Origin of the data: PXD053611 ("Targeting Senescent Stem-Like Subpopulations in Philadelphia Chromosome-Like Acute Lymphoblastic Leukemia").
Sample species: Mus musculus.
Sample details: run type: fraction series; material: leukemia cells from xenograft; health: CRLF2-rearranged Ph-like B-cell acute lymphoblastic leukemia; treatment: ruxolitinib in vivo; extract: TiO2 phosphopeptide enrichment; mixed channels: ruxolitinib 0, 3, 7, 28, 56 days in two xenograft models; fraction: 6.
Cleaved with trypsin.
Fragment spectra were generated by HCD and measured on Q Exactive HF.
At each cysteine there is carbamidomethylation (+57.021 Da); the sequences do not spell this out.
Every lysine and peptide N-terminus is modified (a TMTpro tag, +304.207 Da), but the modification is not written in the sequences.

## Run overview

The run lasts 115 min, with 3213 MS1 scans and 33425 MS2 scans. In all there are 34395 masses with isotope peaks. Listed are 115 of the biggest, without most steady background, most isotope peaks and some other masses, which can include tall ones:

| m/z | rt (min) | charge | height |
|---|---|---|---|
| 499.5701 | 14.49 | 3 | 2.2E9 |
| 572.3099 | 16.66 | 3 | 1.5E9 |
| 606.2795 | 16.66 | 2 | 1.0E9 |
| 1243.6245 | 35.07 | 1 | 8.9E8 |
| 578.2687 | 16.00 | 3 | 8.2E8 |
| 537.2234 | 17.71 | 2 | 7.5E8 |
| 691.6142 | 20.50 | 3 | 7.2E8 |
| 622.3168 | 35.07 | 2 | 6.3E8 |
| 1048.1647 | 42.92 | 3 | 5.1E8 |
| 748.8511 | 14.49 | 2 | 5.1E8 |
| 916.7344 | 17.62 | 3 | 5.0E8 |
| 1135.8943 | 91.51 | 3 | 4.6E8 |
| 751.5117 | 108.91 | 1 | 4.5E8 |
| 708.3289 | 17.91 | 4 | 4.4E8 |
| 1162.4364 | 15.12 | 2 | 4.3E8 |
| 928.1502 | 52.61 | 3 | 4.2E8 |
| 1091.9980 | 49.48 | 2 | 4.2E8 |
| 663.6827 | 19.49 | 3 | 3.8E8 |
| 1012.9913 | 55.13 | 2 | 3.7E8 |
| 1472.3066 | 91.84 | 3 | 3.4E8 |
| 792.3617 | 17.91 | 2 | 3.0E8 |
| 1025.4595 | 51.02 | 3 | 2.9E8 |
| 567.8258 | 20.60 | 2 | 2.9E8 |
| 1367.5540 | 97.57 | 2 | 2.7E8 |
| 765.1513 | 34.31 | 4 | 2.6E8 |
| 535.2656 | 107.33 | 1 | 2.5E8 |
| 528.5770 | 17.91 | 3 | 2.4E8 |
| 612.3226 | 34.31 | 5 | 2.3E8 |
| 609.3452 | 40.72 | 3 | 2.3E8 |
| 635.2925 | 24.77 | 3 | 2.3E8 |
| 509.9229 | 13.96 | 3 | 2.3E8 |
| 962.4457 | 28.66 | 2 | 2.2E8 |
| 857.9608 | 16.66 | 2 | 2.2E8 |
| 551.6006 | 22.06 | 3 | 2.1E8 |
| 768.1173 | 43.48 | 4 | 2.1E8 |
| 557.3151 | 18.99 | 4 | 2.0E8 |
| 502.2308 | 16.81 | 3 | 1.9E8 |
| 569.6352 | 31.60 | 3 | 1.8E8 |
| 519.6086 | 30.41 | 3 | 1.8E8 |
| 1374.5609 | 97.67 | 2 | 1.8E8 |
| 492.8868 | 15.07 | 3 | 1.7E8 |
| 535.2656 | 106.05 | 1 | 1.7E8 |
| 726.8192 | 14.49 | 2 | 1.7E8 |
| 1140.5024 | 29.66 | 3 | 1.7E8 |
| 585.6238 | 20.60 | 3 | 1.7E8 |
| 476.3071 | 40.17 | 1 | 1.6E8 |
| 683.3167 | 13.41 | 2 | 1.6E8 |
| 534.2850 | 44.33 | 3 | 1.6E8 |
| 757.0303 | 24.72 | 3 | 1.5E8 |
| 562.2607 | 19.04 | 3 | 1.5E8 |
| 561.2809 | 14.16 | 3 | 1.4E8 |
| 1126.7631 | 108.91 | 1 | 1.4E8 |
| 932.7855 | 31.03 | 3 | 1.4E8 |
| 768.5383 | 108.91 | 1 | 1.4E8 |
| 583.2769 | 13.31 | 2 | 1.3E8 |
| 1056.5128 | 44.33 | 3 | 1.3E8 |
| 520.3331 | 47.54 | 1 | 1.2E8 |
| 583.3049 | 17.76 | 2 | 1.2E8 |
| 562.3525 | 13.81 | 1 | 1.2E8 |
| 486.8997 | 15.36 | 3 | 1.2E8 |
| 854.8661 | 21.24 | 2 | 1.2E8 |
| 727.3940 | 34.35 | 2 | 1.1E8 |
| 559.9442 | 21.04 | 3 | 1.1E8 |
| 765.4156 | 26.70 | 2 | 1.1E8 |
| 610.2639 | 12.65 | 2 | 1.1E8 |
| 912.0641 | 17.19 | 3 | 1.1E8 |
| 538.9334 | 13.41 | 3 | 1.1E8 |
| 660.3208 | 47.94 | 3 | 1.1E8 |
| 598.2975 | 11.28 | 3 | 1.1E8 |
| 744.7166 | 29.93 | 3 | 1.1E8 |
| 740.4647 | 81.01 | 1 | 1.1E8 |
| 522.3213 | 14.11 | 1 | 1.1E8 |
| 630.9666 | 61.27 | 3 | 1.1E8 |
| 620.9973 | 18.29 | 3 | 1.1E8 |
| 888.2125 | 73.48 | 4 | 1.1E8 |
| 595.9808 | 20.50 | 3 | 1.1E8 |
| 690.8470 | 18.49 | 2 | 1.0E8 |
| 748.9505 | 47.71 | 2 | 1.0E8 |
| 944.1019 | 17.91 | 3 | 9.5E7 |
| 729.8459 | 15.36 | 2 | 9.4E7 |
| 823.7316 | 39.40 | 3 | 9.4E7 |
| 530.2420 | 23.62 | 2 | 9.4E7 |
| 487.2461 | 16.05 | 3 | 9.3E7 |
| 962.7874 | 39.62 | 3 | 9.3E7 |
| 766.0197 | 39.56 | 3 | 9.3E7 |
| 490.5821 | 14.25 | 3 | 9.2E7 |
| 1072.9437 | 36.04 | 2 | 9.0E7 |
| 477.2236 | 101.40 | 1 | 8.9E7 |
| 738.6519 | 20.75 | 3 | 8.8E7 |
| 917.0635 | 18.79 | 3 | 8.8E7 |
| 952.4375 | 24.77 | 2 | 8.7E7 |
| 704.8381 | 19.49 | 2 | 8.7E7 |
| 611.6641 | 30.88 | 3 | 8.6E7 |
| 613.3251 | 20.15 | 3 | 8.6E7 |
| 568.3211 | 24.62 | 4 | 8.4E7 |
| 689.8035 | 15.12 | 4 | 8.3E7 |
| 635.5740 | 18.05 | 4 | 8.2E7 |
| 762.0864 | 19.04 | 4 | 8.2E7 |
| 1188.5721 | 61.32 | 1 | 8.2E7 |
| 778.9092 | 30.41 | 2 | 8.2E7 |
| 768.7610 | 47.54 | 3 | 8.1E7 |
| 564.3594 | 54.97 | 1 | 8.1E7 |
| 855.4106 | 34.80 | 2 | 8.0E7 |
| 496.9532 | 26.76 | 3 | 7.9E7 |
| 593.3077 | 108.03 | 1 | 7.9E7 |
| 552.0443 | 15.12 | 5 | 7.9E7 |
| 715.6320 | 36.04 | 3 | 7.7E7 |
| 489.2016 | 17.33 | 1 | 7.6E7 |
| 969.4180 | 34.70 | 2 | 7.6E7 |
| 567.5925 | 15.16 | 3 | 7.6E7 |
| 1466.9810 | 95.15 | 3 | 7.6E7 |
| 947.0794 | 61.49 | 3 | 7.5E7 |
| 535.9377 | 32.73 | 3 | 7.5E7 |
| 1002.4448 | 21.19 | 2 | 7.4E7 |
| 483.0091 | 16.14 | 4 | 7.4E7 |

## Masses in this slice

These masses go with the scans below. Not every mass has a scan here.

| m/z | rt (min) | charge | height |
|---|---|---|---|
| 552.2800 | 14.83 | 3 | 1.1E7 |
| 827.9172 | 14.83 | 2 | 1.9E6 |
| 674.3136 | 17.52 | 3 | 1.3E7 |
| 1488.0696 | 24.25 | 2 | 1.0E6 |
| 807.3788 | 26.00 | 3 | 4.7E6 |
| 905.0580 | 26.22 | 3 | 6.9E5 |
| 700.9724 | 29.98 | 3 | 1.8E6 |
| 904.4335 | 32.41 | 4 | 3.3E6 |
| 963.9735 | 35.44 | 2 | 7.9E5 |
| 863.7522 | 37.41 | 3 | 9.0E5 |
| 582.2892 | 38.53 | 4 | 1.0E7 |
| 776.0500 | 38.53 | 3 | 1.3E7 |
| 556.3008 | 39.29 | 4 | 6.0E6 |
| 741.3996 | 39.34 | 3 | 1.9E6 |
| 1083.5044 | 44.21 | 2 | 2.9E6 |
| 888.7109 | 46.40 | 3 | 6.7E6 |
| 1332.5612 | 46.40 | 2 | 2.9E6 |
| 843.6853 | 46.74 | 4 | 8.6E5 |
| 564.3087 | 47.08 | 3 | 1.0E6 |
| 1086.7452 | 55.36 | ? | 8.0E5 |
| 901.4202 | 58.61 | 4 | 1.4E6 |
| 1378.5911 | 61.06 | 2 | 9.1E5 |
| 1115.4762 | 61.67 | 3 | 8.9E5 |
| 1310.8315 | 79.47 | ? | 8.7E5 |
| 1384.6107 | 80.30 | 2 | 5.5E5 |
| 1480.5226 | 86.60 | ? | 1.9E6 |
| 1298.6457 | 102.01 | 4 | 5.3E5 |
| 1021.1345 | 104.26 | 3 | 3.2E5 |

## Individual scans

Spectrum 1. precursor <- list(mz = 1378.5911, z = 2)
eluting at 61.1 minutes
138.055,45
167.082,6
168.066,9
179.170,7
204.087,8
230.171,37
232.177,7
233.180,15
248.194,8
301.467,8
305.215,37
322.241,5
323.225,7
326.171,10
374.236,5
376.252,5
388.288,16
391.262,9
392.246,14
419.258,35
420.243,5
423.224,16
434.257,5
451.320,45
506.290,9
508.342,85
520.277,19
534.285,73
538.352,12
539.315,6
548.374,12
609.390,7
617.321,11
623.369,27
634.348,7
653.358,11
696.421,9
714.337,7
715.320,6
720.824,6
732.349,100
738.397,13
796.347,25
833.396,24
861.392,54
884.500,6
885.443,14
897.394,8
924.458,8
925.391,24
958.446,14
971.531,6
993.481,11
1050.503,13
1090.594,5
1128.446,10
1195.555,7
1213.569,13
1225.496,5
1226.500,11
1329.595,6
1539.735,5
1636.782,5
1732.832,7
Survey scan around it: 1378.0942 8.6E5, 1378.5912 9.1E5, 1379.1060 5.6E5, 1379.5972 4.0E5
Peaks accounted for: 305.215 (intact tag); 326.171 (PLD internal); 391.262 (a1); 419.258 (b1); 423.224 (PPLD internal); 451.320 (y1); 506.290 (a2); 508.342 (y2); 520.277 (PPPLD internal); 534.285 (b2); 617.321 (b3-CH4SO); 623.369 (y3); 732.349 (b4-CH4SO); 738.397 (y4); 796.347 (b4); 861.392 (b5-CH4SO); 897.394 (a5); 924.458 (y6); 925.391 (b5); 958.446 (b6-CH4SO); 993.481 (y7-H3PO4); 1050.503 (y8-H3PO4); 1213.569 (y9-H3PO4); 1732.832 (y14-H3PO4)
Sequence: NDM[Oxidation]DEPPPLDYGS[Phospho]GEDDGK via the M+1 peak
P(correct): 0.85

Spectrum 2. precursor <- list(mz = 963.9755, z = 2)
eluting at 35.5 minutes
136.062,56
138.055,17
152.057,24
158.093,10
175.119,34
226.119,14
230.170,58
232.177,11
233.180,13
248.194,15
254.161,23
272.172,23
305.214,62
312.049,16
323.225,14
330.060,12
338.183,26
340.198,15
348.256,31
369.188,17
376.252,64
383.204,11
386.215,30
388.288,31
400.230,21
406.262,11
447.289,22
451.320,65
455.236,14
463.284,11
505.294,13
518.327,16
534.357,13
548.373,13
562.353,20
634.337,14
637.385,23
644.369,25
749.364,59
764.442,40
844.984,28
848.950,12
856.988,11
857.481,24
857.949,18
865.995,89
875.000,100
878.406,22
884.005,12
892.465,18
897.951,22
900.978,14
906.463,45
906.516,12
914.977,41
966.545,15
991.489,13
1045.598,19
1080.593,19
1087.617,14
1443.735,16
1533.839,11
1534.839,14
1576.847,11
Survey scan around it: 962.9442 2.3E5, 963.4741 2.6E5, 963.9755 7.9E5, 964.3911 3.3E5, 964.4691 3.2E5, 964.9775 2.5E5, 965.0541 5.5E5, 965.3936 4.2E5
Peaks accounted for: 158.093 (y1-NH3); 175.119 (y1); 305.214 (intact tag); 348.256 (a1); 376.252 (b1); 383.204 (y4-NH3); 400.230 (y4); 447.289 (b2); 518.327 (b3); 644.369 (b5-H3PO4); 764.442 (y8)
Sequence: AAAGS[Phospho]PRS[Phospho]PGPLPGAR via the M+1 peak
P(correct): 0.85

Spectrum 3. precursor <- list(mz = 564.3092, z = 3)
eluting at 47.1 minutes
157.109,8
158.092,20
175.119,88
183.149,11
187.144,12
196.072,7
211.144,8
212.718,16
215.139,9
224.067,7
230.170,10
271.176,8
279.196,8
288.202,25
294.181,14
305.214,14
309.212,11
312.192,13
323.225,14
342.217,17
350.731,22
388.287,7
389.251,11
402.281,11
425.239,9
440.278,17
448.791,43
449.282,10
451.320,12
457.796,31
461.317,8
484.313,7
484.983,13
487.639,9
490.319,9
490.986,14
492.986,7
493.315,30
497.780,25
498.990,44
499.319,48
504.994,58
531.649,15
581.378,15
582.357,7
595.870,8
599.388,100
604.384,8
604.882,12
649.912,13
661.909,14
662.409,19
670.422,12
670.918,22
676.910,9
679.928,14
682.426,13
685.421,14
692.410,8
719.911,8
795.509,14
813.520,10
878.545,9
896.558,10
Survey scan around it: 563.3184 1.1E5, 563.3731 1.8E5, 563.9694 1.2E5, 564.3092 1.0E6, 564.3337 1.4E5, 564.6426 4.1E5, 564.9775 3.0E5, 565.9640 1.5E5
Peaks accounted for: 157.109 (y1-H2O); 158.092 (y1-NH3); 175.119 (y1); 271.176 (y2-NH3); 288.202 (y2); 294.181 (PLT-H2O internal); 305.214 (intact tag); 309.212 (b2^2); 312.192 (PLT internal); 350.731 (b3-H3PO4^2); 389.251 (y3); 461.317 (b1); 497.780 (b5-H3PO4^2); 531.649 (p-H3PO4^3); 581.378 (y5-H2O); 582.357 (y5-NH3); 599.388 (y5); 682.426 (y6-H3PO4); 795.509 (y7-H3PO4)
Sequence: RRT[Phospho]LT[Phospho]PLTLR
P(correct): 0.99

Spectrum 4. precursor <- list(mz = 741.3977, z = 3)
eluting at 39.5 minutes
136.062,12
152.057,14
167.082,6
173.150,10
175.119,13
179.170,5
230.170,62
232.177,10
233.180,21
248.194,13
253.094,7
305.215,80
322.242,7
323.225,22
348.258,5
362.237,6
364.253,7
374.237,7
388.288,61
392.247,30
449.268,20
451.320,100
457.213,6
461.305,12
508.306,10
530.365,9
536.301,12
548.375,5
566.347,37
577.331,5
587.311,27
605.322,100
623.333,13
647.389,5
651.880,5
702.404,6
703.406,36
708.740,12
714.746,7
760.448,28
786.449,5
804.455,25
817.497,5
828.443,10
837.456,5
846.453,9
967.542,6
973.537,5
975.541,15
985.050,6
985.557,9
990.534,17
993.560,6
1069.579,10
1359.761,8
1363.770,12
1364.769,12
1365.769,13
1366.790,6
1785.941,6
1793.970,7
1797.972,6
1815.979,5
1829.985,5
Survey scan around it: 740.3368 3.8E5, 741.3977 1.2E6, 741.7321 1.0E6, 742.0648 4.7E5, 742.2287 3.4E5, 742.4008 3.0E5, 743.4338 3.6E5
Peaks accounted for: 253.094 (HD internal); 305.215 (intact tag); 364.253 (a1); 392.247 (b1); 449.268 (b2); 451.320 (y1); 508.306 (a3); 530.365 (PK internal); 536.301 (b3); 566.347 (y2); 605.322 (b4-H3PO4); 703.406 (y3); 708.740 (p-H3PO4^3); 760.448 (y7^2); 786.449 (y4-H2O); 804.455 (y4); 837.456 (b10-H3PO4^2); 990.534 (y5); 1069.579 (PKWTHD internal)
Sequence: SGSS[Phospho]PKWTHDK
P(correct): 0.99

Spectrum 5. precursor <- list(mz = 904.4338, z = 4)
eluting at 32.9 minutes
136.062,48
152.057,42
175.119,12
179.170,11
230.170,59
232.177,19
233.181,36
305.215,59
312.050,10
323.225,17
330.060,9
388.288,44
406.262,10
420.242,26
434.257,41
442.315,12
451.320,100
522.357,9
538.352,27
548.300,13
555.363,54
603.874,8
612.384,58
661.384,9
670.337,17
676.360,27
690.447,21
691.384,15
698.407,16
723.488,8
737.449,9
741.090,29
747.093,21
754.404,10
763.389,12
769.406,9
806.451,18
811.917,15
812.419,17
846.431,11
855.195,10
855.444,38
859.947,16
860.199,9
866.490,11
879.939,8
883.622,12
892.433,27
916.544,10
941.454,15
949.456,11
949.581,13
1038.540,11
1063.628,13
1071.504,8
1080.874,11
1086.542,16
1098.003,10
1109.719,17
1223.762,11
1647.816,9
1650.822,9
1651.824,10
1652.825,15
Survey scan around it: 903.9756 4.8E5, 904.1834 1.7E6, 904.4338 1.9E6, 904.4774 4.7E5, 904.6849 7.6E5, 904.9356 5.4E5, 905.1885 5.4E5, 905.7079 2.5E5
Peaks accounted for: 305.215 (intact tag); 406.262 (a1); 434.257 (b1); 442.315 (y2^2); 451.320 (y1); 548.300 (b2); 555.363 (y4^2); 603.874 (y5-NH3^2); 612.384 (y5^2); 661.384 (y6-NH3^2); 676.360 (b3); 691.384 (b7^2); 698.407 (y7^2); 754.404 (b9-H3PO4^2); 763.389 (b4); 811.917 (b10-H3PO4^2); 812.419 (b10-H3PO4^2+i); 846.431 (y9^2); 883.622 (y2); 892.433 (b5); 949.456 (b6); 1109.719 (y4); 1223.762 (y5)
Sequence: ENQSEGKGS[Phospho]DSDS[Phospho]EGDNPEKK via the M+1 peak
P(correct): 0.50
Lower-ranked matches: ENQSEGKGS[Phospho]DS[Phospho]DSEGDNPEKK via the M+1 peak, 0.45

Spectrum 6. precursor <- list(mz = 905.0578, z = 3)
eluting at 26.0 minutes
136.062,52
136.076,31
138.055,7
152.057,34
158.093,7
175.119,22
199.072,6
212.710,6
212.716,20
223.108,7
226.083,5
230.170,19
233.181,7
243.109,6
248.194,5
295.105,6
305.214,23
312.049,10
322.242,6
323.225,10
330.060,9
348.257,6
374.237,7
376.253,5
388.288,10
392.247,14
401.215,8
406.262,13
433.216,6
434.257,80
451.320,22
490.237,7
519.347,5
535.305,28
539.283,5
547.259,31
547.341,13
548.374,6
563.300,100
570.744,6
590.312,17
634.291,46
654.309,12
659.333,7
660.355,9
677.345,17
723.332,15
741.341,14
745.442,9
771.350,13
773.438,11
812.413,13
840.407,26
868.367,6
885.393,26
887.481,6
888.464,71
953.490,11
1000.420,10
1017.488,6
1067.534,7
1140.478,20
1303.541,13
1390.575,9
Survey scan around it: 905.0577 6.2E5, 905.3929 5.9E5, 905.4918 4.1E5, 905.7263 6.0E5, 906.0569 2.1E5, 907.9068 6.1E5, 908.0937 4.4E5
Peaks accounted for: 136.076 (imm. Y); 158.093 (y1-NH3); 175.119 (y1); 305.214 (intact tag); 392.247 (b1); 433.216 (y5); 490.237 (y6); 539.283 (b2); 547.259 (y7); 590.312 (b3-CH4SO); 634.291 (y8); 654.309 (b3); 677.345 (b4-CH4SO); 723.332 (b4-H2O); 741.341 (b4); 771.350 (y9); 840.407 (b5-CH4SO); 868.367 (y10-NH3); 885.393 (y10); 953.490 (b6-CH4SO); 1000.420 (y11); 1017.488 (b6); 1067.534 (b7-CH4SO); 1140.478 (y13-CH4SO); 1303.541 (y14-CH4SO); 1390.575 (y15-CH4SO)
Sequence: SM[Oxidation]DSYLNQSYGM[Oxidation]DNHSGGGGGSR
P(correct): 0.99

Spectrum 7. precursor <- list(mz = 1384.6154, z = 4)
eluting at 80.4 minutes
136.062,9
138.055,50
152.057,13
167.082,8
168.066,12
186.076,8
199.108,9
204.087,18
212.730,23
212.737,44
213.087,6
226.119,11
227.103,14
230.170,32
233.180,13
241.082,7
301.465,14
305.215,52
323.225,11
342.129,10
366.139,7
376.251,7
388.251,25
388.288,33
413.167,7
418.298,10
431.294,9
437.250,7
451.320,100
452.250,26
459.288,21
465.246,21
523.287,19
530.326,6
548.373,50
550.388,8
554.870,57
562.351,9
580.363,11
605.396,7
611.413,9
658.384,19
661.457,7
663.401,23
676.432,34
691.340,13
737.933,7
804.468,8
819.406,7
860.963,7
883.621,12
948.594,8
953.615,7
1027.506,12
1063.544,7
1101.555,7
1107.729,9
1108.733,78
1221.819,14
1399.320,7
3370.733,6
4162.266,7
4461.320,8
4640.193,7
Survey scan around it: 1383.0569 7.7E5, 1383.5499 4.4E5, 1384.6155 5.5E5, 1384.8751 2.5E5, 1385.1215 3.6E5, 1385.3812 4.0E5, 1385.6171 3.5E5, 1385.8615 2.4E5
Peaks accounted for: 305.215 (intact tag); 451.320 (y1); 452.250 (b1); 459.288 (b2-CH4SO); 523.287 (b2); 554.870 (y4^2); 611.413 (y5^2); 737.933 (b8^2); 883.621 (y2); 1108.733 (y4); 1221.819 (y5)
Sequence: M[Oxidation]APPPKEVEEDS[Phospho]EDEEMS[Phospho]EDEDDS[Phospho]SGEEEVVIPQKK
P(correct): 0.15
Lower-ranked matches: M[Oxidation]APPPKEVEEDS[Phospho]EDEEMSEDEDDS[Phospho]S[Phospho]GEEEVVIPQKK, 0.15; M[Oxidation]APPPKEVEEDS[Phospho]EDEEMS[Phospho]EDEDDSS[Phospho]GEEEVVIPQKK, 0.15; M[Oxidation]APPPKEVEEDSEDEEMS[Phospho]EDEDDS[Phospho]S[Phospho]GEEEVVIPQKK, 0.10

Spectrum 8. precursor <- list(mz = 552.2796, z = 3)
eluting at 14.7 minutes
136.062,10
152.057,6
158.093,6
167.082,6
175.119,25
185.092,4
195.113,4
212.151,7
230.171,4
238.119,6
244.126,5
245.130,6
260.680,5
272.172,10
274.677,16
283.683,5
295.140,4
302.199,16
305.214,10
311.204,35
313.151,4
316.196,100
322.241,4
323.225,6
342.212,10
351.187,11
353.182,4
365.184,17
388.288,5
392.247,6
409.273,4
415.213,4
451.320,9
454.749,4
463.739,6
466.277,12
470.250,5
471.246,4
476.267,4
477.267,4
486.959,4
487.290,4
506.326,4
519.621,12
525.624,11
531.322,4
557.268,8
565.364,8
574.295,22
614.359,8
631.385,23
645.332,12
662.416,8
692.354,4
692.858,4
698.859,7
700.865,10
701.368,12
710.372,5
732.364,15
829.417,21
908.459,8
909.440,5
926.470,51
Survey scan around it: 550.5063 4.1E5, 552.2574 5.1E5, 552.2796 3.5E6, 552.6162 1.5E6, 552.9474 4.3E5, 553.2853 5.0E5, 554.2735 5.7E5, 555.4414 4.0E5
Peaks accounted for: 158.093 (y1-NH3); 167.082 (PS-H2O internal); 175.119 (y1); 185.092 (PS internal); 195.113 (PP internal); 274.677 (b2^2); 295.140 (PSQ-H2O internal); 305.214 (intact tag); 313.151 (PSQ internal); 316.196 (b3-H3PO4^2); 353.182 (PPSA internal); 365.184 (b3^2); 392.247 (b1); 415.213 (y8^2); 463.739 (y9^2); 519.621 (p-H3PO4^3); 531.322 (b2-NH3); 557.268 (y5-NH3); 574.295 (y5); 631.385 (b3-H3PO4); 645.332 (y6); 701.368 (a3); 732.364 (y7); 829.417 (y8); 908.459 (y9-H2O); 909.440 (y9-NH3); 926.470 (y9)
Sequence: SRT[Phospho]PPSAPSQSR
P(correct): 0.99

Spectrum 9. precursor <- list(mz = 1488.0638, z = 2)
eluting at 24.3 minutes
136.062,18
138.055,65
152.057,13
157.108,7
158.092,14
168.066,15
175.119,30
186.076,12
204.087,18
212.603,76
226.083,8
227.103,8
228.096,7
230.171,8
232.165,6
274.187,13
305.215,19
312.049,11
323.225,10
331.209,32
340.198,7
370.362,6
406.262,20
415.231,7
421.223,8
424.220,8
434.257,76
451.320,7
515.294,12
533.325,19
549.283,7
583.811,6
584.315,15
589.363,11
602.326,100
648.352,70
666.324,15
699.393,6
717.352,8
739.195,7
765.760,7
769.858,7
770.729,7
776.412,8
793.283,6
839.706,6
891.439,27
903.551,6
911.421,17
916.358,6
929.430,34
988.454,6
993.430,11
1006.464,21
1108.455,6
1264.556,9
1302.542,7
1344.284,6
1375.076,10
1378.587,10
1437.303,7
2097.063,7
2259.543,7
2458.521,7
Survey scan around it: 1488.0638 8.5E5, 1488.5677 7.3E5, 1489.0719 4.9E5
Peaks accounted for: 157.108 (y1-H2O); 158.092 (y1-NH3); 175.119 (y1); 274.187 (y2); 305.215 (intact tag); 406.262 (a1); 421.223 (y3); 434.257 (b1); 515.294 (y5-CH4SO); 533.325 (b2); 602.326 (y6-CH4SO); 648.352 (b3); 666.324 (y6); 717.352 (y7-CH4SO); 776.412 (b4); 891.439 (b5); 988.454 (b6-H2O); 993.430 (y9-CH4SO); 1006.464 (b6); 1108.455 (y10-CH4SO); 1264.556 (b8); 1378.587 (b9)
Sequence: EVDQDDEENS[Phospho]EEDEM[Oxidation]DSGTM[Oxidation]VR
P(correct): 0.98

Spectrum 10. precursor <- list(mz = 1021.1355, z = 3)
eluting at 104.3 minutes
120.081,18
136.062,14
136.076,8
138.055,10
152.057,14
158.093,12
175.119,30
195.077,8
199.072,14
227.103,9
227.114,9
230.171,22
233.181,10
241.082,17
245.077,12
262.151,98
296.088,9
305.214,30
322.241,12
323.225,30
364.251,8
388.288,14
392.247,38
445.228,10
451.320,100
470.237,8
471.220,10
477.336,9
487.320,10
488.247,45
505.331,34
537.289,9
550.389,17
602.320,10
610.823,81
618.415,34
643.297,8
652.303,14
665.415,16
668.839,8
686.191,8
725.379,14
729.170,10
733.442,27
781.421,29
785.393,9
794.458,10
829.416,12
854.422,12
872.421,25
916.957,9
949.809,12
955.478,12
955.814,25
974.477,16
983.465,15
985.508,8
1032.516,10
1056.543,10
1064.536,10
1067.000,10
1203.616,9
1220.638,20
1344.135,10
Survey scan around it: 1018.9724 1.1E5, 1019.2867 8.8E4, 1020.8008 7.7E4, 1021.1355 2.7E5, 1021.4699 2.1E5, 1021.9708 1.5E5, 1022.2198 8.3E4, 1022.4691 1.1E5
Peaks accounted for: 120.081 (imm. F); 158.093 (y1-NH3); 175.119 (y1); 227.103 (PE internal); 262.151 (y2); 305.214 (intact tag); 364.251 (a1); 392.247 (b1); 445.228 (y8^2); 470.237 (y4-H2O); 471.220 (y4-NH3); 477.336 (a2); 487.320 (b2-H2O); 488.247 (y4); 505.331 (b2); 537.289 (y10^2); 610.823 (y11^2); 618.415 (b3); 733.442 (b4); 781.421 (y14^2); 785.393 (y7-NH3); 872.421 (y8-NH3); 916.957 (y17-H3PO4^2); 974.477 (y18-H3PO4^2); 985.508 (y9-NH3); 1032.516 (b7-H3PO4); 1056.543 (y10-NH3); 1203.616 (y11-NH3); 1220.638 (y11)
Sequence: SLLDS[Phospho]DDS[Phospho]SDLLDFALSASRPESR via the M+1 peak
P(correct): 0.50
Lower-ranked matches: SLLDS[Phospho]DDSS[Phospho]DLLDFALSASRPESR via the M+1 peak, 0.45

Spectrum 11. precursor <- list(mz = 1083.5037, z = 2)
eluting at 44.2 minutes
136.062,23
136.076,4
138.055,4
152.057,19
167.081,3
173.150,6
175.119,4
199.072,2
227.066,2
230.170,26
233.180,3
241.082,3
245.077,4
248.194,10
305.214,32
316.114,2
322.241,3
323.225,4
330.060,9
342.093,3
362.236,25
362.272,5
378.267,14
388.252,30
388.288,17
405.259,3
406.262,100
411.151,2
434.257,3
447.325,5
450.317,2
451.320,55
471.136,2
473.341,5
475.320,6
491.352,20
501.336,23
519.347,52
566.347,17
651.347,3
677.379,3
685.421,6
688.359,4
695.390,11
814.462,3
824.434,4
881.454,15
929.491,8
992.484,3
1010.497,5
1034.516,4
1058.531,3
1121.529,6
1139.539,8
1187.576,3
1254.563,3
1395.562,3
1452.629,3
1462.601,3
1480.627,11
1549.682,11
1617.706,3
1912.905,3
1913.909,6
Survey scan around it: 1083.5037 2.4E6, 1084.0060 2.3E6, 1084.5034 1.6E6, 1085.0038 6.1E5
Peaks accounted for: 227.066 (ED-H2O internal); 245.077 (ED internal); 305.214 (intact tag); 316.114 (EEG internal); 378.267 (a1); 406.262 (b1); 451.320 (y1); 491.352 (a2); 501.336 (b2-H2O); 519.347 (b2); 566.347 (y2); 677.379 (y3-H2O); 685.421 (b4-H3PO4); 695.390 (y3); 814.462 (b5-H3PO4); 824.434 (y4); 881.454 (y5); 929.491 (b6-H3PO4); 992.484 (y6-H2O); 1010.497 (y6); 1034.516 (p-H3PO4^2); 1058.531 (b7-H3PO4); 1121.529 (y7-H2O); 1139.539 (y7); 1187.576 (b8-H3PO4); 1254.563 (y8); 1452.629 (y10-H3PO4); 1549.682 (y11-H3PO4); 1617.706 (b12-H3PO4)
Sequence: TLPS[Phospho]EDEEGEEDK
P(correct): 0.99

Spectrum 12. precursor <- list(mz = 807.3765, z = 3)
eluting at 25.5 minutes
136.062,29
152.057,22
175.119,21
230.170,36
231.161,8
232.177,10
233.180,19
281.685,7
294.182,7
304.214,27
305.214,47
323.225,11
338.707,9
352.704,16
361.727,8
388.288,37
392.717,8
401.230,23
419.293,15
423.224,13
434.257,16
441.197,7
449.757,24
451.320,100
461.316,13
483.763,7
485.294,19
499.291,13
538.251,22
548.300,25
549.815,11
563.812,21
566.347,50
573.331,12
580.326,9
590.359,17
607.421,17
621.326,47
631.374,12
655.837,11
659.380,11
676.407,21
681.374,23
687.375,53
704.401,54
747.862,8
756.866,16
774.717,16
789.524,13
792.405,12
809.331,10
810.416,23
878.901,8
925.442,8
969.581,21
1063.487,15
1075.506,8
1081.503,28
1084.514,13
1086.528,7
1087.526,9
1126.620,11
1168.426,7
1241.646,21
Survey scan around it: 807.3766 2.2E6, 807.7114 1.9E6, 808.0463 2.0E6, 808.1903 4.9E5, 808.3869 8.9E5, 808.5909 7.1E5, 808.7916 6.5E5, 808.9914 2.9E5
Peaks accounted for: 231.161 (b1^2); 294.182 (PPV internal); 305.214 (intact tag); 352.704 (b3^2); 392.717 (b4-NH3^2); 401.230 (b4^2); 423.224 (PPVE internal); 441.197 (PVED internal); 449.757 (b5^2); 451.320 (y1); 461.316 (b1); 499.291 (b6^2); 538.251 (PPVED internal); 563.812 (b7^2); 566.347 (y2); 573.331 (b2-NH3); 590.359 (b2); 621.326 (b8^2); 655.837 (b9-H3PO4^2); 676.407 (a3); 681.374 (y3); 687.375 (b3-NH3); 704.401 (b3); 756.866 (b11-H3PO4^2); 774.717 (p-H3PO4^3); 792.405 (y4-H2O); 810.416 (y4); 878.901 (b13-H3PO4^2); 925.442 (y5); 1081.503 (y7-H3PO4); 1126.620 (b7); 1241.646 (b8)
Sequence: RENPPVEDS[Phospho]SDEDDK
P(correct): 0.80
Lower-ranked matches: RENPPVEDSS[Phospho]DEDDK, 0.20

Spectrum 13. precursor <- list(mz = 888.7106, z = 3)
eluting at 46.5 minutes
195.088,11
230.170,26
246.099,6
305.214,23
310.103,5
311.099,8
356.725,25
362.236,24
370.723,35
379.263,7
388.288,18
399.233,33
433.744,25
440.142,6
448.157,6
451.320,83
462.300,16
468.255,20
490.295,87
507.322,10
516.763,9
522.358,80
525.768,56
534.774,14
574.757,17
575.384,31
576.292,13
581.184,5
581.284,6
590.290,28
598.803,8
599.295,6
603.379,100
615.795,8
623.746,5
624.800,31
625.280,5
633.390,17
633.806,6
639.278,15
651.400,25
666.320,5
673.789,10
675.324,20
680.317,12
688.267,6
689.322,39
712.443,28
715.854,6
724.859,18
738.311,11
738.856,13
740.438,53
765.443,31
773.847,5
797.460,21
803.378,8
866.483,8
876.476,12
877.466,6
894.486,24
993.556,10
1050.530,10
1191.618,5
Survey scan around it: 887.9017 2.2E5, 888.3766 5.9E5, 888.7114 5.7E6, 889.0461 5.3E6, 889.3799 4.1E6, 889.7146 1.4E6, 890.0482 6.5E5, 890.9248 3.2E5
Peaks accounted for: 195.088 (HG internal); 305.214 (intact tag); 362.236 (b1); 370.723 (b4^2); 399.233 (b5^2); 433.744 (b6-H3PO4^2); 451.320 (y1); 462.300 (a2); 490.295 (b2); 522.358 (y2); 574.757 (b8-H3PO4^2); 575.384 (a3); 603.379 (b3); 623.746 (b8^2); 633.390 (y3-H2O); 639.278 (b9-H3PO4^2); 651.400 (y3); 688.267 (b9^2); 712.443 (a4); 740.438 (b4); 765.443 (y4); 797.460 (b5); 866.483 (b6-H3PO4); 876.476 (y5-H2O); 877.466 (y5-NH3); 894.486 (y5); 993.556 (y6); 1191.618 (y8-H3PO4)
Sequence: GQLHGS[Phospho]S[Phospho]DES[Phospho]EVENEAK
P(correct): 0.99

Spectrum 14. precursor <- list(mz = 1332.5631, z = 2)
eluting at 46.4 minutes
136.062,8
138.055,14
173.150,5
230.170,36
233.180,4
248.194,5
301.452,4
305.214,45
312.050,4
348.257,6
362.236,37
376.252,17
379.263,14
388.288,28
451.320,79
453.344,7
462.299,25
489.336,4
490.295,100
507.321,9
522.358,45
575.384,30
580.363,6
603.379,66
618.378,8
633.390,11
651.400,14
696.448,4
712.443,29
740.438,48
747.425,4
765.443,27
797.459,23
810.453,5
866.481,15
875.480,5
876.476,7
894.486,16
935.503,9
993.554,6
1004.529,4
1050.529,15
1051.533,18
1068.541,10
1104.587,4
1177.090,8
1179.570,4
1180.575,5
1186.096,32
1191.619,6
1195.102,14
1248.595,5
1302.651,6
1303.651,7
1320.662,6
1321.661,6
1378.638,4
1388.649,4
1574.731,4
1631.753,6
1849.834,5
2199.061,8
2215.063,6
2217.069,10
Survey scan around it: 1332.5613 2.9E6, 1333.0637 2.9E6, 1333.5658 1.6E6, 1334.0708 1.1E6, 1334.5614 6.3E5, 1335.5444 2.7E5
The same neutral mass as scan 13, in a different charge state and at about the same time. The peaks in common include scan 13's b4, b5, y1, y2, y3, y4, y5 and y6.
Peaks accounted for: 305.214 (intact tag); 362.236 (b1); 451.320 (y1); 462.299 (a2); 490.295 (b2); 522.358 (y2); 575.384 (a3); 603.379 (b3); 633.390 (y3-H2O); 651.400 (y3); 712.443 (a4); 740.438 (b4); 747.425 (y4-H2O); 765.443 (y4); 797.459 (b5); 866.481 (b6-H3PO4); 876.476 (y5-H2O); 894.486 (y5); 993.554 (y6); 1104.587 (y7-H2O); 1191.619 (y8-H3PO4); 1320.662 (y9-H3PO4); 1321.661 (y9-H3PO4+i)
Sequence: GQLHGS[Phospho]S[Phospho]DES[Phospho]EVENEAK
P(correct): 0.95

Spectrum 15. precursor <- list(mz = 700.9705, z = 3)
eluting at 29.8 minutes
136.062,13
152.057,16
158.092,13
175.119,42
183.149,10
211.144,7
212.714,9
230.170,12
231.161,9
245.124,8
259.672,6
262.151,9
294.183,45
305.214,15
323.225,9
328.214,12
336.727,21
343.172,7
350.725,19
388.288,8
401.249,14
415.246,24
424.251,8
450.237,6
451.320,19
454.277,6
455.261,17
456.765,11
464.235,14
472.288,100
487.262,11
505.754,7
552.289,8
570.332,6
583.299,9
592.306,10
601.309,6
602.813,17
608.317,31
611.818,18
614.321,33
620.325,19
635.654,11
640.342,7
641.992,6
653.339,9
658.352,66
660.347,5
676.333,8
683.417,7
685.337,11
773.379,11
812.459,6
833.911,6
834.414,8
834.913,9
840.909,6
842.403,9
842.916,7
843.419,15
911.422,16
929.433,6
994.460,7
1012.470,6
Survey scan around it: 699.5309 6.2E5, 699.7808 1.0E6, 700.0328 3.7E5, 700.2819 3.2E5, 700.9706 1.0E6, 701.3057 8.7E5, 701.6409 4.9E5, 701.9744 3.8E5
Peaks accounted for: 158.092 (y1-NH3); 175.119 (y1); 183.149 (PL-CO internal); 211.144 (PL internal); 231.161 (b1^2); 245.124 (y2-NH3); 259.672 (b2^2); 262.151 (y2); 294.183 (b3-H3PO4^2); 305.214 (intact tag); 343.172 (b3^2); 350.725 (b4-H3PO4^2); 415.246 (b5-H3PO4^2); 454.277 (y4-H2O); 455.261 (y4-NH3); 464.235 (b5^2); 472.288 (y4); 640.342 (y6-H2O); 658.352 (y6); 685.337 (b3); 773.379 (y7); 842.403 (y8-H3PO4); 929.433 (y9-H3PO4)
Sequence: RGS[Phospho]LEM[Oxidation]SS[Phospho]DGEPLSR
P(correct): 0.85
Lower-ranked matches: RGS[Phospho]LEM[Oxidation]S[Phospho]SDGEPLSR, 0.15

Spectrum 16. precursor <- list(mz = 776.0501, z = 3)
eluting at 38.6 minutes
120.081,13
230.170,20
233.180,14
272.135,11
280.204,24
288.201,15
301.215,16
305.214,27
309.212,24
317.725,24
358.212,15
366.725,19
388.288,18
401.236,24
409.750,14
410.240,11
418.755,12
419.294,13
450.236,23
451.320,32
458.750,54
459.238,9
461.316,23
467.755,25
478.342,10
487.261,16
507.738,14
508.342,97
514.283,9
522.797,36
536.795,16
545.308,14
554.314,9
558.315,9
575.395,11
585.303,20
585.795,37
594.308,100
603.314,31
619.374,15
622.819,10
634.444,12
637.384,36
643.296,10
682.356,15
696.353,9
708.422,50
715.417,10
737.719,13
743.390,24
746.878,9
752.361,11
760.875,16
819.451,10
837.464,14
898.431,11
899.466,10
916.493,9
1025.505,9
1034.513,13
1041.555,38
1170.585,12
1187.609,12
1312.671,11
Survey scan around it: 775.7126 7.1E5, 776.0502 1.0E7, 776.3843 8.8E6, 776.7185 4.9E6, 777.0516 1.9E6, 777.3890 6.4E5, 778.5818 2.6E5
Peaks accounted for: 120.081 (imm. F); 272.135 (RD internal); 305.214 (intact tag); 309.212 (b2^2); 358.212 (b3-NH3^2); 366.725 (b3^2); 401.236 (b4-H3PO4^2); 451.320 (y1); 458.750 (b5-H3PO4^2); 461.316 (b1); 487.261 (b6-H3PO4^2); 507.738 (b5^2); 508.342 (y2); 536.795 (b7-H3PO4^2); 594.308 (b8-H3PO4^2); 619.374 (y3-H2O); 622.819 (b9-H3PO4^2); 637.384 (y3); 643.296 (b8^2); 696.353 (b10-H3PO4^2); 708.422 (y4); 715.417 (b3-NH3); 743.390 (p-H3PO4^3); 760.875 (b11-H3PO4^2); 819.451 (y5-H2O); 837.464 (y5); 916.493 (b5-H3PO4); 1041.555 (y7); 1187.609 (b8-H3PO4); 1312.671 (y10)
Sequence: RRDS[Phospho]DGVDGFEAEGK
P(correct): 0.99

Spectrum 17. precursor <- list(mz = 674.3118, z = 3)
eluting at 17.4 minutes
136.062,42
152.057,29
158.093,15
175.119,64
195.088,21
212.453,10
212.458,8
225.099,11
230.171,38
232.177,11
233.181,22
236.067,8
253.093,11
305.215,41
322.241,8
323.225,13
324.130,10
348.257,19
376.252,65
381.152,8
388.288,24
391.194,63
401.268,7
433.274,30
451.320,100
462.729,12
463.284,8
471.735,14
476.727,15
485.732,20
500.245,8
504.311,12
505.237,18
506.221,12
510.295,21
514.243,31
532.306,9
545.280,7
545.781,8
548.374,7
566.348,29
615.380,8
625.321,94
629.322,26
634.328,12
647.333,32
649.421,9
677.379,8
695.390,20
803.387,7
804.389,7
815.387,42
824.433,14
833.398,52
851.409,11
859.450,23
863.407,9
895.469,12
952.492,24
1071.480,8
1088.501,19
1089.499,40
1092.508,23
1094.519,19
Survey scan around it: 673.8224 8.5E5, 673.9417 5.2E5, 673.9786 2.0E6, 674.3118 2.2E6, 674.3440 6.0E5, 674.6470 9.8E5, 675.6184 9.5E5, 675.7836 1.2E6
Peaks accounted for: 305.215 (intact tag); 324.130 (ADH internal); 348.257 (a1); 376.252 (b1); 381.152 (ADHG internal); 451.320 (y1); 463.284 (b2); 485.732 (b7-H3PO4^2); 514.243 (b8-H3PO4^2); 532.306 (b3-H3PO4); 545.280 (y7^2); 545.781 (y7^2+i); 566.348 (y2); 647.333 (b4-H3PO4); 677.379 (y3-H2O); 695.390 (y3); 824.433 (y4); 833.398 (b6-H3PO4); 895.469 (y5); 952.492 (y6)
Sequence: ASS[Phospho]DADHGAEEDK via the M+1 peak
P(correct): 0.98

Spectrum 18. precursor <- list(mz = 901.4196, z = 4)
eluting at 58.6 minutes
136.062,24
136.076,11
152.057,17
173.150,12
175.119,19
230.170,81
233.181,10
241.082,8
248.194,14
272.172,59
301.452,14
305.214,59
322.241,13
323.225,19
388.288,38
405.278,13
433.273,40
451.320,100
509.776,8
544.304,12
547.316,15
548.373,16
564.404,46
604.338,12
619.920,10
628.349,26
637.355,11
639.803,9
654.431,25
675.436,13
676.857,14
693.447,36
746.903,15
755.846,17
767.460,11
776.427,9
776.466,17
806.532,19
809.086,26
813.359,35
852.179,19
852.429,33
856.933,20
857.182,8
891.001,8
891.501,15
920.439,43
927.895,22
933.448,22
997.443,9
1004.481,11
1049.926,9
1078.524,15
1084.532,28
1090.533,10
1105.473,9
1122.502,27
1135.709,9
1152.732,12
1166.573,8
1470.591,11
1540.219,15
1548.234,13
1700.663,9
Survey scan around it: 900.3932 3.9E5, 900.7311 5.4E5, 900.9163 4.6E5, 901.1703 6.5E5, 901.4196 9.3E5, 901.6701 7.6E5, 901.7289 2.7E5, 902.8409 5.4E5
Peaks accounted for: 136.076 (imm. Y); 305.214 (intact tag); 405.278 (a1); 433.273 (b1); 451.320 (y1); 547.316 (b2); 564.404 (y2); 604.338 (b3); 619.920 (y5^2); 639.803 (b9^2); 654.431 (y6-H3PO4^2); 675.436 (y3-H2O); 693.447 (y3); 755.846 (b11-H3PO4^2); 776.466 (y8-H3PO4^2); 806.532 (y4); 813.359 (b12-H3PO4^2); 891.001 (y10-H3PO4^2); 891.501 (y10-H3PO4^2+i); 920.439 (b6); 927.895 (b14-H3PO4^2); 1049.926 (b16-H3PO4^2); 1105.473 (b8-NH3); 1122.502 (b8)
Sequence: QNGSNDSDRYS[Phospho]DNDEDS[Phospho]KIELK via the M+1 peak
P(correct): 0.99

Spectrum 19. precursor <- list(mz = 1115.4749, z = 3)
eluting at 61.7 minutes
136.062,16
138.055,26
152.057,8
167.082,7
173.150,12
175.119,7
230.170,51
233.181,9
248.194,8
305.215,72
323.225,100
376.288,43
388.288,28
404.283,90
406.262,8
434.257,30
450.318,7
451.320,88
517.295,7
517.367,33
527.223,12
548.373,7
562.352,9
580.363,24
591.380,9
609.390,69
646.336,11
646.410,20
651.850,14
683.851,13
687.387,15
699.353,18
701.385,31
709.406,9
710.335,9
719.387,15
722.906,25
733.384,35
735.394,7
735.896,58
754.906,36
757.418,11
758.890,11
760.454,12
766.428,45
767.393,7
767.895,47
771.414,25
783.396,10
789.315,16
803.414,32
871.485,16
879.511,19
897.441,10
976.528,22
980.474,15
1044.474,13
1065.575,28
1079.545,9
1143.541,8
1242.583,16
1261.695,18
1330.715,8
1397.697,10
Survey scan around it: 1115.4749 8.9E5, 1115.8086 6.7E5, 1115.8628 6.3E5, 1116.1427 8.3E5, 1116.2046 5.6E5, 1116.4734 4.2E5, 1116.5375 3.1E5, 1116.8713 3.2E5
Peaks accounted for: 305.215 (intact tag); 376.288 (a1); 404.283 (b1); 451.320 (y1); 517.367 (b2); 591.380 (y3-H2O); 609.390 (y3); 646.410 (b3); 699.353 (y10-H3PO4^2); 760.454 (b4); 871.485 (y5); 976.528 (b6); 1397.697 (y10-H3PO4)
Sequence: VIENTDGS[Phospho]EEEM[Oxidation]DARDS[Phospho]DFN[Deamidated]GTK
P(correct): 0.75

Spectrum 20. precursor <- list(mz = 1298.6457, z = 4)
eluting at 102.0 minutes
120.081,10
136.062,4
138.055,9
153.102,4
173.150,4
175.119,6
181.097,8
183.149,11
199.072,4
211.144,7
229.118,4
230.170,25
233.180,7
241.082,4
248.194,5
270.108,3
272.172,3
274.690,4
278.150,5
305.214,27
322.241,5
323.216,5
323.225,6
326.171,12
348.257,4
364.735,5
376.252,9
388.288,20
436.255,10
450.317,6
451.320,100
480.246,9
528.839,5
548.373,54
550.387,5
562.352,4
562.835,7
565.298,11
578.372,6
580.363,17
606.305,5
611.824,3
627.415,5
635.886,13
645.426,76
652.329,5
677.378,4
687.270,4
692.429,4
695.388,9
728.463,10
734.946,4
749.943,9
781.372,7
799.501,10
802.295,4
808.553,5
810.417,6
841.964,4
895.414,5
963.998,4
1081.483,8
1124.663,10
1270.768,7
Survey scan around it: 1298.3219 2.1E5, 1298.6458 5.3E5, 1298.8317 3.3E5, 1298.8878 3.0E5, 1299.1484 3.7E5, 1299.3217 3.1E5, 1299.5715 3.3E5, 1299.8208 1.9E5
Peaks accounted for: 120.081 (imm. F); 183.149 (LP-CO internal); 211.144 (LP internal); 229.118 (DL internal); 274.690 (y2^2); 305.214 (intact tag); 323.216 (y3^2); 326.171 (PLD internal); 348.257 (a1); 364.735 (y4-H3PO4^2); 376.252 (b1); 451.320 (y1); 528.839 (b4^2); 548.373 (y2); 562.352 (EK internal); 562.835 (y8-H3PO4^2); 578.372 (b5^2); 611.824 (y8^2); 627.415 (y3-H2O); 635.886 (b6^2); 645.426 (y3); 677.378 (DEK internal); 692.429 (b7^2); 728.463 (y4-H3PO4); 749.943 (b8^2); 799.501 (y5-H3PO4); 808.553 (b2); 841.964 (b10-H3PO4^2); 963.998 (b12-H3PO4^2); 1124.663 (y8-H3PO4); 1270.768 (b6)
Sequence: AKFTVDLDS[Phospho]DEDFSGLDEKDEDEDFLPLDAT[Phospho]PPK via the M+1 peak
P(correct): 0.85

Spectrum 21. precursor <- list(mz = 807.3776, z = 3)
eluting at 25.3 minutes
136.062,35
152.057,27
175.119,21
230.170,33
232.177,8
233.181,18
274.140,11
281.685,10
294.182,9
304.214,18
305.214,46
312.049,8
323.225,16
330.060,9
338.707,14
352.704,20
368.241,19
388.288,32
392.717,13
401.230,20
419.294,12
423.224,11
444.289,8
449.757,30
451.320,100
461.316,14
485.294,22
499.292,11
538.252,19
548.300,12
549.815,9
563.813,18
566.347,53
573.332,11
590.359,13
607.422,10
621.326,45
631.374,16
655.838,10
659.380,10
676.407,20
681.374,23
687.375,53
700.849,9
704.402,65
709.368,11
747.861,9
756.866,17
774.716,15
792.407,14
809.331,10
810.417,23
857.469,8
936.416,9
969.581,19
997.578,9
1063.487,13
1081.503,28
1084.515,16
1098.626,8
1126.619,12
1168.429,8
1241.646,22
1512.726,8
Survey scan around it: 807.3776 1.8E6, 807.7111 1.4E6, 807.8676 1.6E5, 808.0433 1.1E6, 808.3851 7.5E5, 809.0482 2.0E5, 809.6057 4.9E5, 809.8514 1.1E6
Peaks accounted for: 294.182 (PPV internal); 305.214 (intact tag); 352.704 (b3^2); 392.717 (b4-NH3^2); 401.230 (b4^2); 423.224 (PPVE internal); 449.757 (b5^2); 451.320 (y1); 461.316 (b1); 499.292 (b6^2); 538.252 (PPVED internal); 563.813 (b7^2); 566.347 (y2); 573.332 (b2-NH3); 590.359 (b2); 621.326 (b8^2); 655.838 (b9-H3PO4^2); 676.407 (a3); 681.374 (y3); 687.375 (b3-NH3); 704.402 (b3); 756.866 (b11-H3PO4^2); 774.716 (p-H3PO4^3); 792.407 (y4-H2O); 810.417 (y4); 936.416 (b14-H3PO4^2); 969.581 (a6); 997.578 (b6); 1081.503 (y7-H3PO4); 1098.626 (a7); 1126.619 (b7); 1241.646 (b8); 1512.726 (b11-H3PO4)
Sequence: RENPPVEDS[Phospho]SDEDDK
P(correct): 0.85
Lower-ranked matches: RENPPVEDSS[Phospho]DEDDK, 0.10

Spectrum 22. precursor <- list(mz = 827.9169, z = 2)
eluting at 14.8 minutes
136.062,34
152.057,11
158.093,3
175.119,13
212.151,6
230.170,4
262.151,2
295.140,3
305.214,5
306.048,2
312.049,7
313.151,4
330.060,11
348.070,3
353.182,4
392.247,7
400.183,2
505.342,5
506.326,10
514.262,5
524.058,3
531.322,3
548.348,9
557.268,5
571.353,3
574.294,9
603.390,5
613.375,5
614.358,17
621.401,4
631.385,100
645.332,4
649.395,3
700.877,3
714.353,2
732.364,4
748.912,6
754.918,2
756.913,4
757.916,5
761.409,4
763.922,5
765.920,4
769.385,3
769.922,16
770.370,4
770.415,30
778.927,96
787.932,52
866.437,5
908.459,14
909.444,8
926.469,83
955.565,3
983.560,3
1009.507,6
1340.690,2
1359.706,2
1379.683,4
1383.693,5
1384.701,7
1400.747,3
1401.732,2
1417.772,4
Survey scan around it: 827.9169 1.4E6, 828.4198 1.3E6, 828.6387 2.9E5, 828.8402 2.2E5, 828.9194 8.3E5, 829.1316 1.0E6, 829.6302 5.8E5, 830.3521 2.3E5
The same neutral mass as scan 8, in a different charge state and at about the same time. Recurring here: that scan's b1, y1, y5, y6, y7 and y9.
Peaks accounted for: 158.093 (y1-NH3); 175.119 (y1); 262.151 (y2); 295.140 (PSQ-H2O internal); 305.214 (intact tag); 313.151 (PSQ internal); 353.182 (PPSA internal); 392.247 (b1); 400.183 (PSQS internal); 531.322 (b2-NH3); 548.348 (b2); 557.268 (y5-NH3); 574.294 (y5); 631.385 (b3-H3PO4); 645.332 (y6); 714.353 (y7-H2O); 732.364 (y7); 778.927 (p-H3PO4^2); 908.459 (y9-H2O); 909.444 (y9-NH3); 926.469 (y9); 983.560 (b7-H3PO4); 1009.507 (y10-H3PO4)
Sequence: SRT[Phospho]PPSAPSQSR
P(correct): 0.90
Lower-ranked matches: SRTPPS[Phospho]APSQSR, 0.05

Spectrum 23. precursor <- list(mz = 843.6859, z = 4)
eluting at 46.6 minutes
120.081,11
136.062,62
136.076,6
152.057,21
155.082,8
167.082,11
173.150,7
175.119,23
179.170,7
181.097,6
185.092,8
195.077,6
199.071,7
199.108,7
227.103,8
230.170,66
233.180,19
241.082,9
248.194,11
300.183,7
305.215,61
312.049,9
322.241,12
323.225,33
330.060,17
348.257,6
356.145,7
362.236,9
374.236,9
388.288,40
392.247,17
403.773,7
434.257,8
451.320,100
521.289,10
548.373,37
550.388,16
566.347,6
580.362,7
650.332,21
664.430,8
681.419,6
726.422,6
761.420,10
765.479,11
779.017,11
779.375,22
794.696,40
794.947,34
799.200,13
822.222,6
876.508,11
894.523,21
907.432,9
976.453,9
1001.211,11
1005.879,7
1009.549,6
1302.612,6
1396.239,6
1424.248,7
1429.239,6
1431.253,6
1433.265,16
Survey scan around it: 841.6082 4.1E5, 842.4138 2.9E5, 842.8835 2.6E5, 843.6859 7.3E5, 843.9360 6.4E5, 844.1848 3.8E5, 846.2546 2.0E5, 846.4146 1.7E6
Peaks accounted for: 305.215 (intact tag); 374.236 (y4-H2O^2); 392.247 (b1); 451.320 (y1); 521.289 (b2); 550.388 (y2); 650.332 (b3); 664.430 (y3); 765.479 (y4); 779.375 (b4); 876.508 (y5-H2O); 894.523 (y5); 907.432 (b5); 976.453 (b6-H3PO4); 1009.549 (y6)
Sequence: SEEEQS[Phospho]S[Phospho]ASVKKDETNVK
P(correct): 0.40
Lower-ranked matches: SEEEQS[Phospho]SAS[Phospho]VKKDETNVK, 0.35; SEEEQSS[Phospho]AS[Phospho]VKKDETNVK, 0.20

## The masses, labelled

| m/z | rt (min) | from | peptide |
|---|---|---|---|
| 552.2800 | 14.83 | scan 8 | SRT[Phospho]PPSAPSQSR |
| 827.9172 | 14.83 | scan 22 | SRT[Phospho]PPSAPSQSR (site uncertain) |
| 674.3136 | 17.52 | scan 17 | ASS[Phospho]DADHGAEEDK via the M+1 peak |
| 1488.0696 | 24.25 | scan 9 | EVDQDDEENS[Phospho]EEDEM[Oxidation]DSGTM[Oxidation]VR |
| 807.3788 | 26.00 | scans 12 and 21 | RENPPVEDS[Phospho]SDEDDK (site uncertain) |
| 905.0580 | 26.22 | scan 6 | SM[Oxidation]DSYLNQSYGM[Oxidation]DNHSGGGGGSR |
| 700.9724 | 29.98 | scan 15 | RGS[Phospho]LEM[Oxidation]SS[Phospho]DGEPLSR (site uncertain) |
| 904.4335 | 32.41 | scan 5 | ENQSEGKGS[Phospho]DSDS[Phospho]EGDNPEKK via the M+1 peak (site uncertain) |
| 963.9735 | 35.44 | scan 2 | AAAGS[Phospho]PRS[Phospho]PGPLPGAR via the M+1 peak |
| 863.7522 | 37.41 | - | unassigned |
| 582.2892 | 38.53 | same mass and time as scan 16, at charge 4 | RRDS[Phospho]DGVDGFEAEGK |
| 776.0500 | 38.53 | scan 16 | RRDS[Phospho]DGVDGFEAEGK |
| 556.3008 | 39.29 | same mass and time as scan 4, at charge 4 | SGSS[Phospho]PKWTHDK |
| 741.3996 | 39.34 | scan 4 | SGSS[Phospho]PKWTHDK |
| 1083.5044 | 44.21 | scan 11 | TLPS[Phospho]EDEEGEEDK |
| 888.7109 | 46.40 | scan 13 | GQLHGS[Phospho]S[Phospho]DES[Phospho]EVENEAK |
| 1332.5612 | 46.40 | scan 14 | GQLHGS[Phospho]S[Phospho]DES[Phospho]EVENEAK |
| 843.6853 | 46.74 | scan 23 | SEEEQS[Phospho]S[Phospho]ASVKKDETNVK (site uncertain) |
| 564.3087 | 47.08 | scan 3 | RRT[Phospho]LT[Phospho]PLTLR |
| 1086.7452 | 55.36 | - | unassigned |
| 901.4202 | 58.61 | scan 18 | QNGSNDSDRYS[Phospho]DNDEDS[Phospho]KIELK via the M+1 peak |
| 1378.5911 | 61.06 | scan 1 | NDM[Oxidation]DEPPPLDYGS[Phospho]GEDDGK via the M+1 peak |
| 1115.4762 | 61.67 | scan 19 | VIENTDGS[Phospho]EEEM[Oxidation]DARDS[Phospho]DFN[Deamidated]GTK (uncertain) |
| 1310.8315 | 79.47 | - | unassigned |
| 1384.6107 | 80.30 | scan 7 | M[Oxidation]APPPKEVEEDS[Phospho]EDEEMS[Phospho]EDEDDS[Phospho]SGEEEVVIPQKK (only a guess) |
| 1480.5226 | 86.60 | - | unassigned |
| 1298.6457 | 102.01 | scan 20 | AKFTVDLDS[Phospho]DEDFSGLDEKDEDEDFLPLDAT[Phospho]PPK via the M+1 peak |
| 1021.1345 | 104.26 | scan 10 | SLLDS[Phospho]DDS[Phospho]SDLLDFALSASRPESR via the M+1 peak (site uncertain) |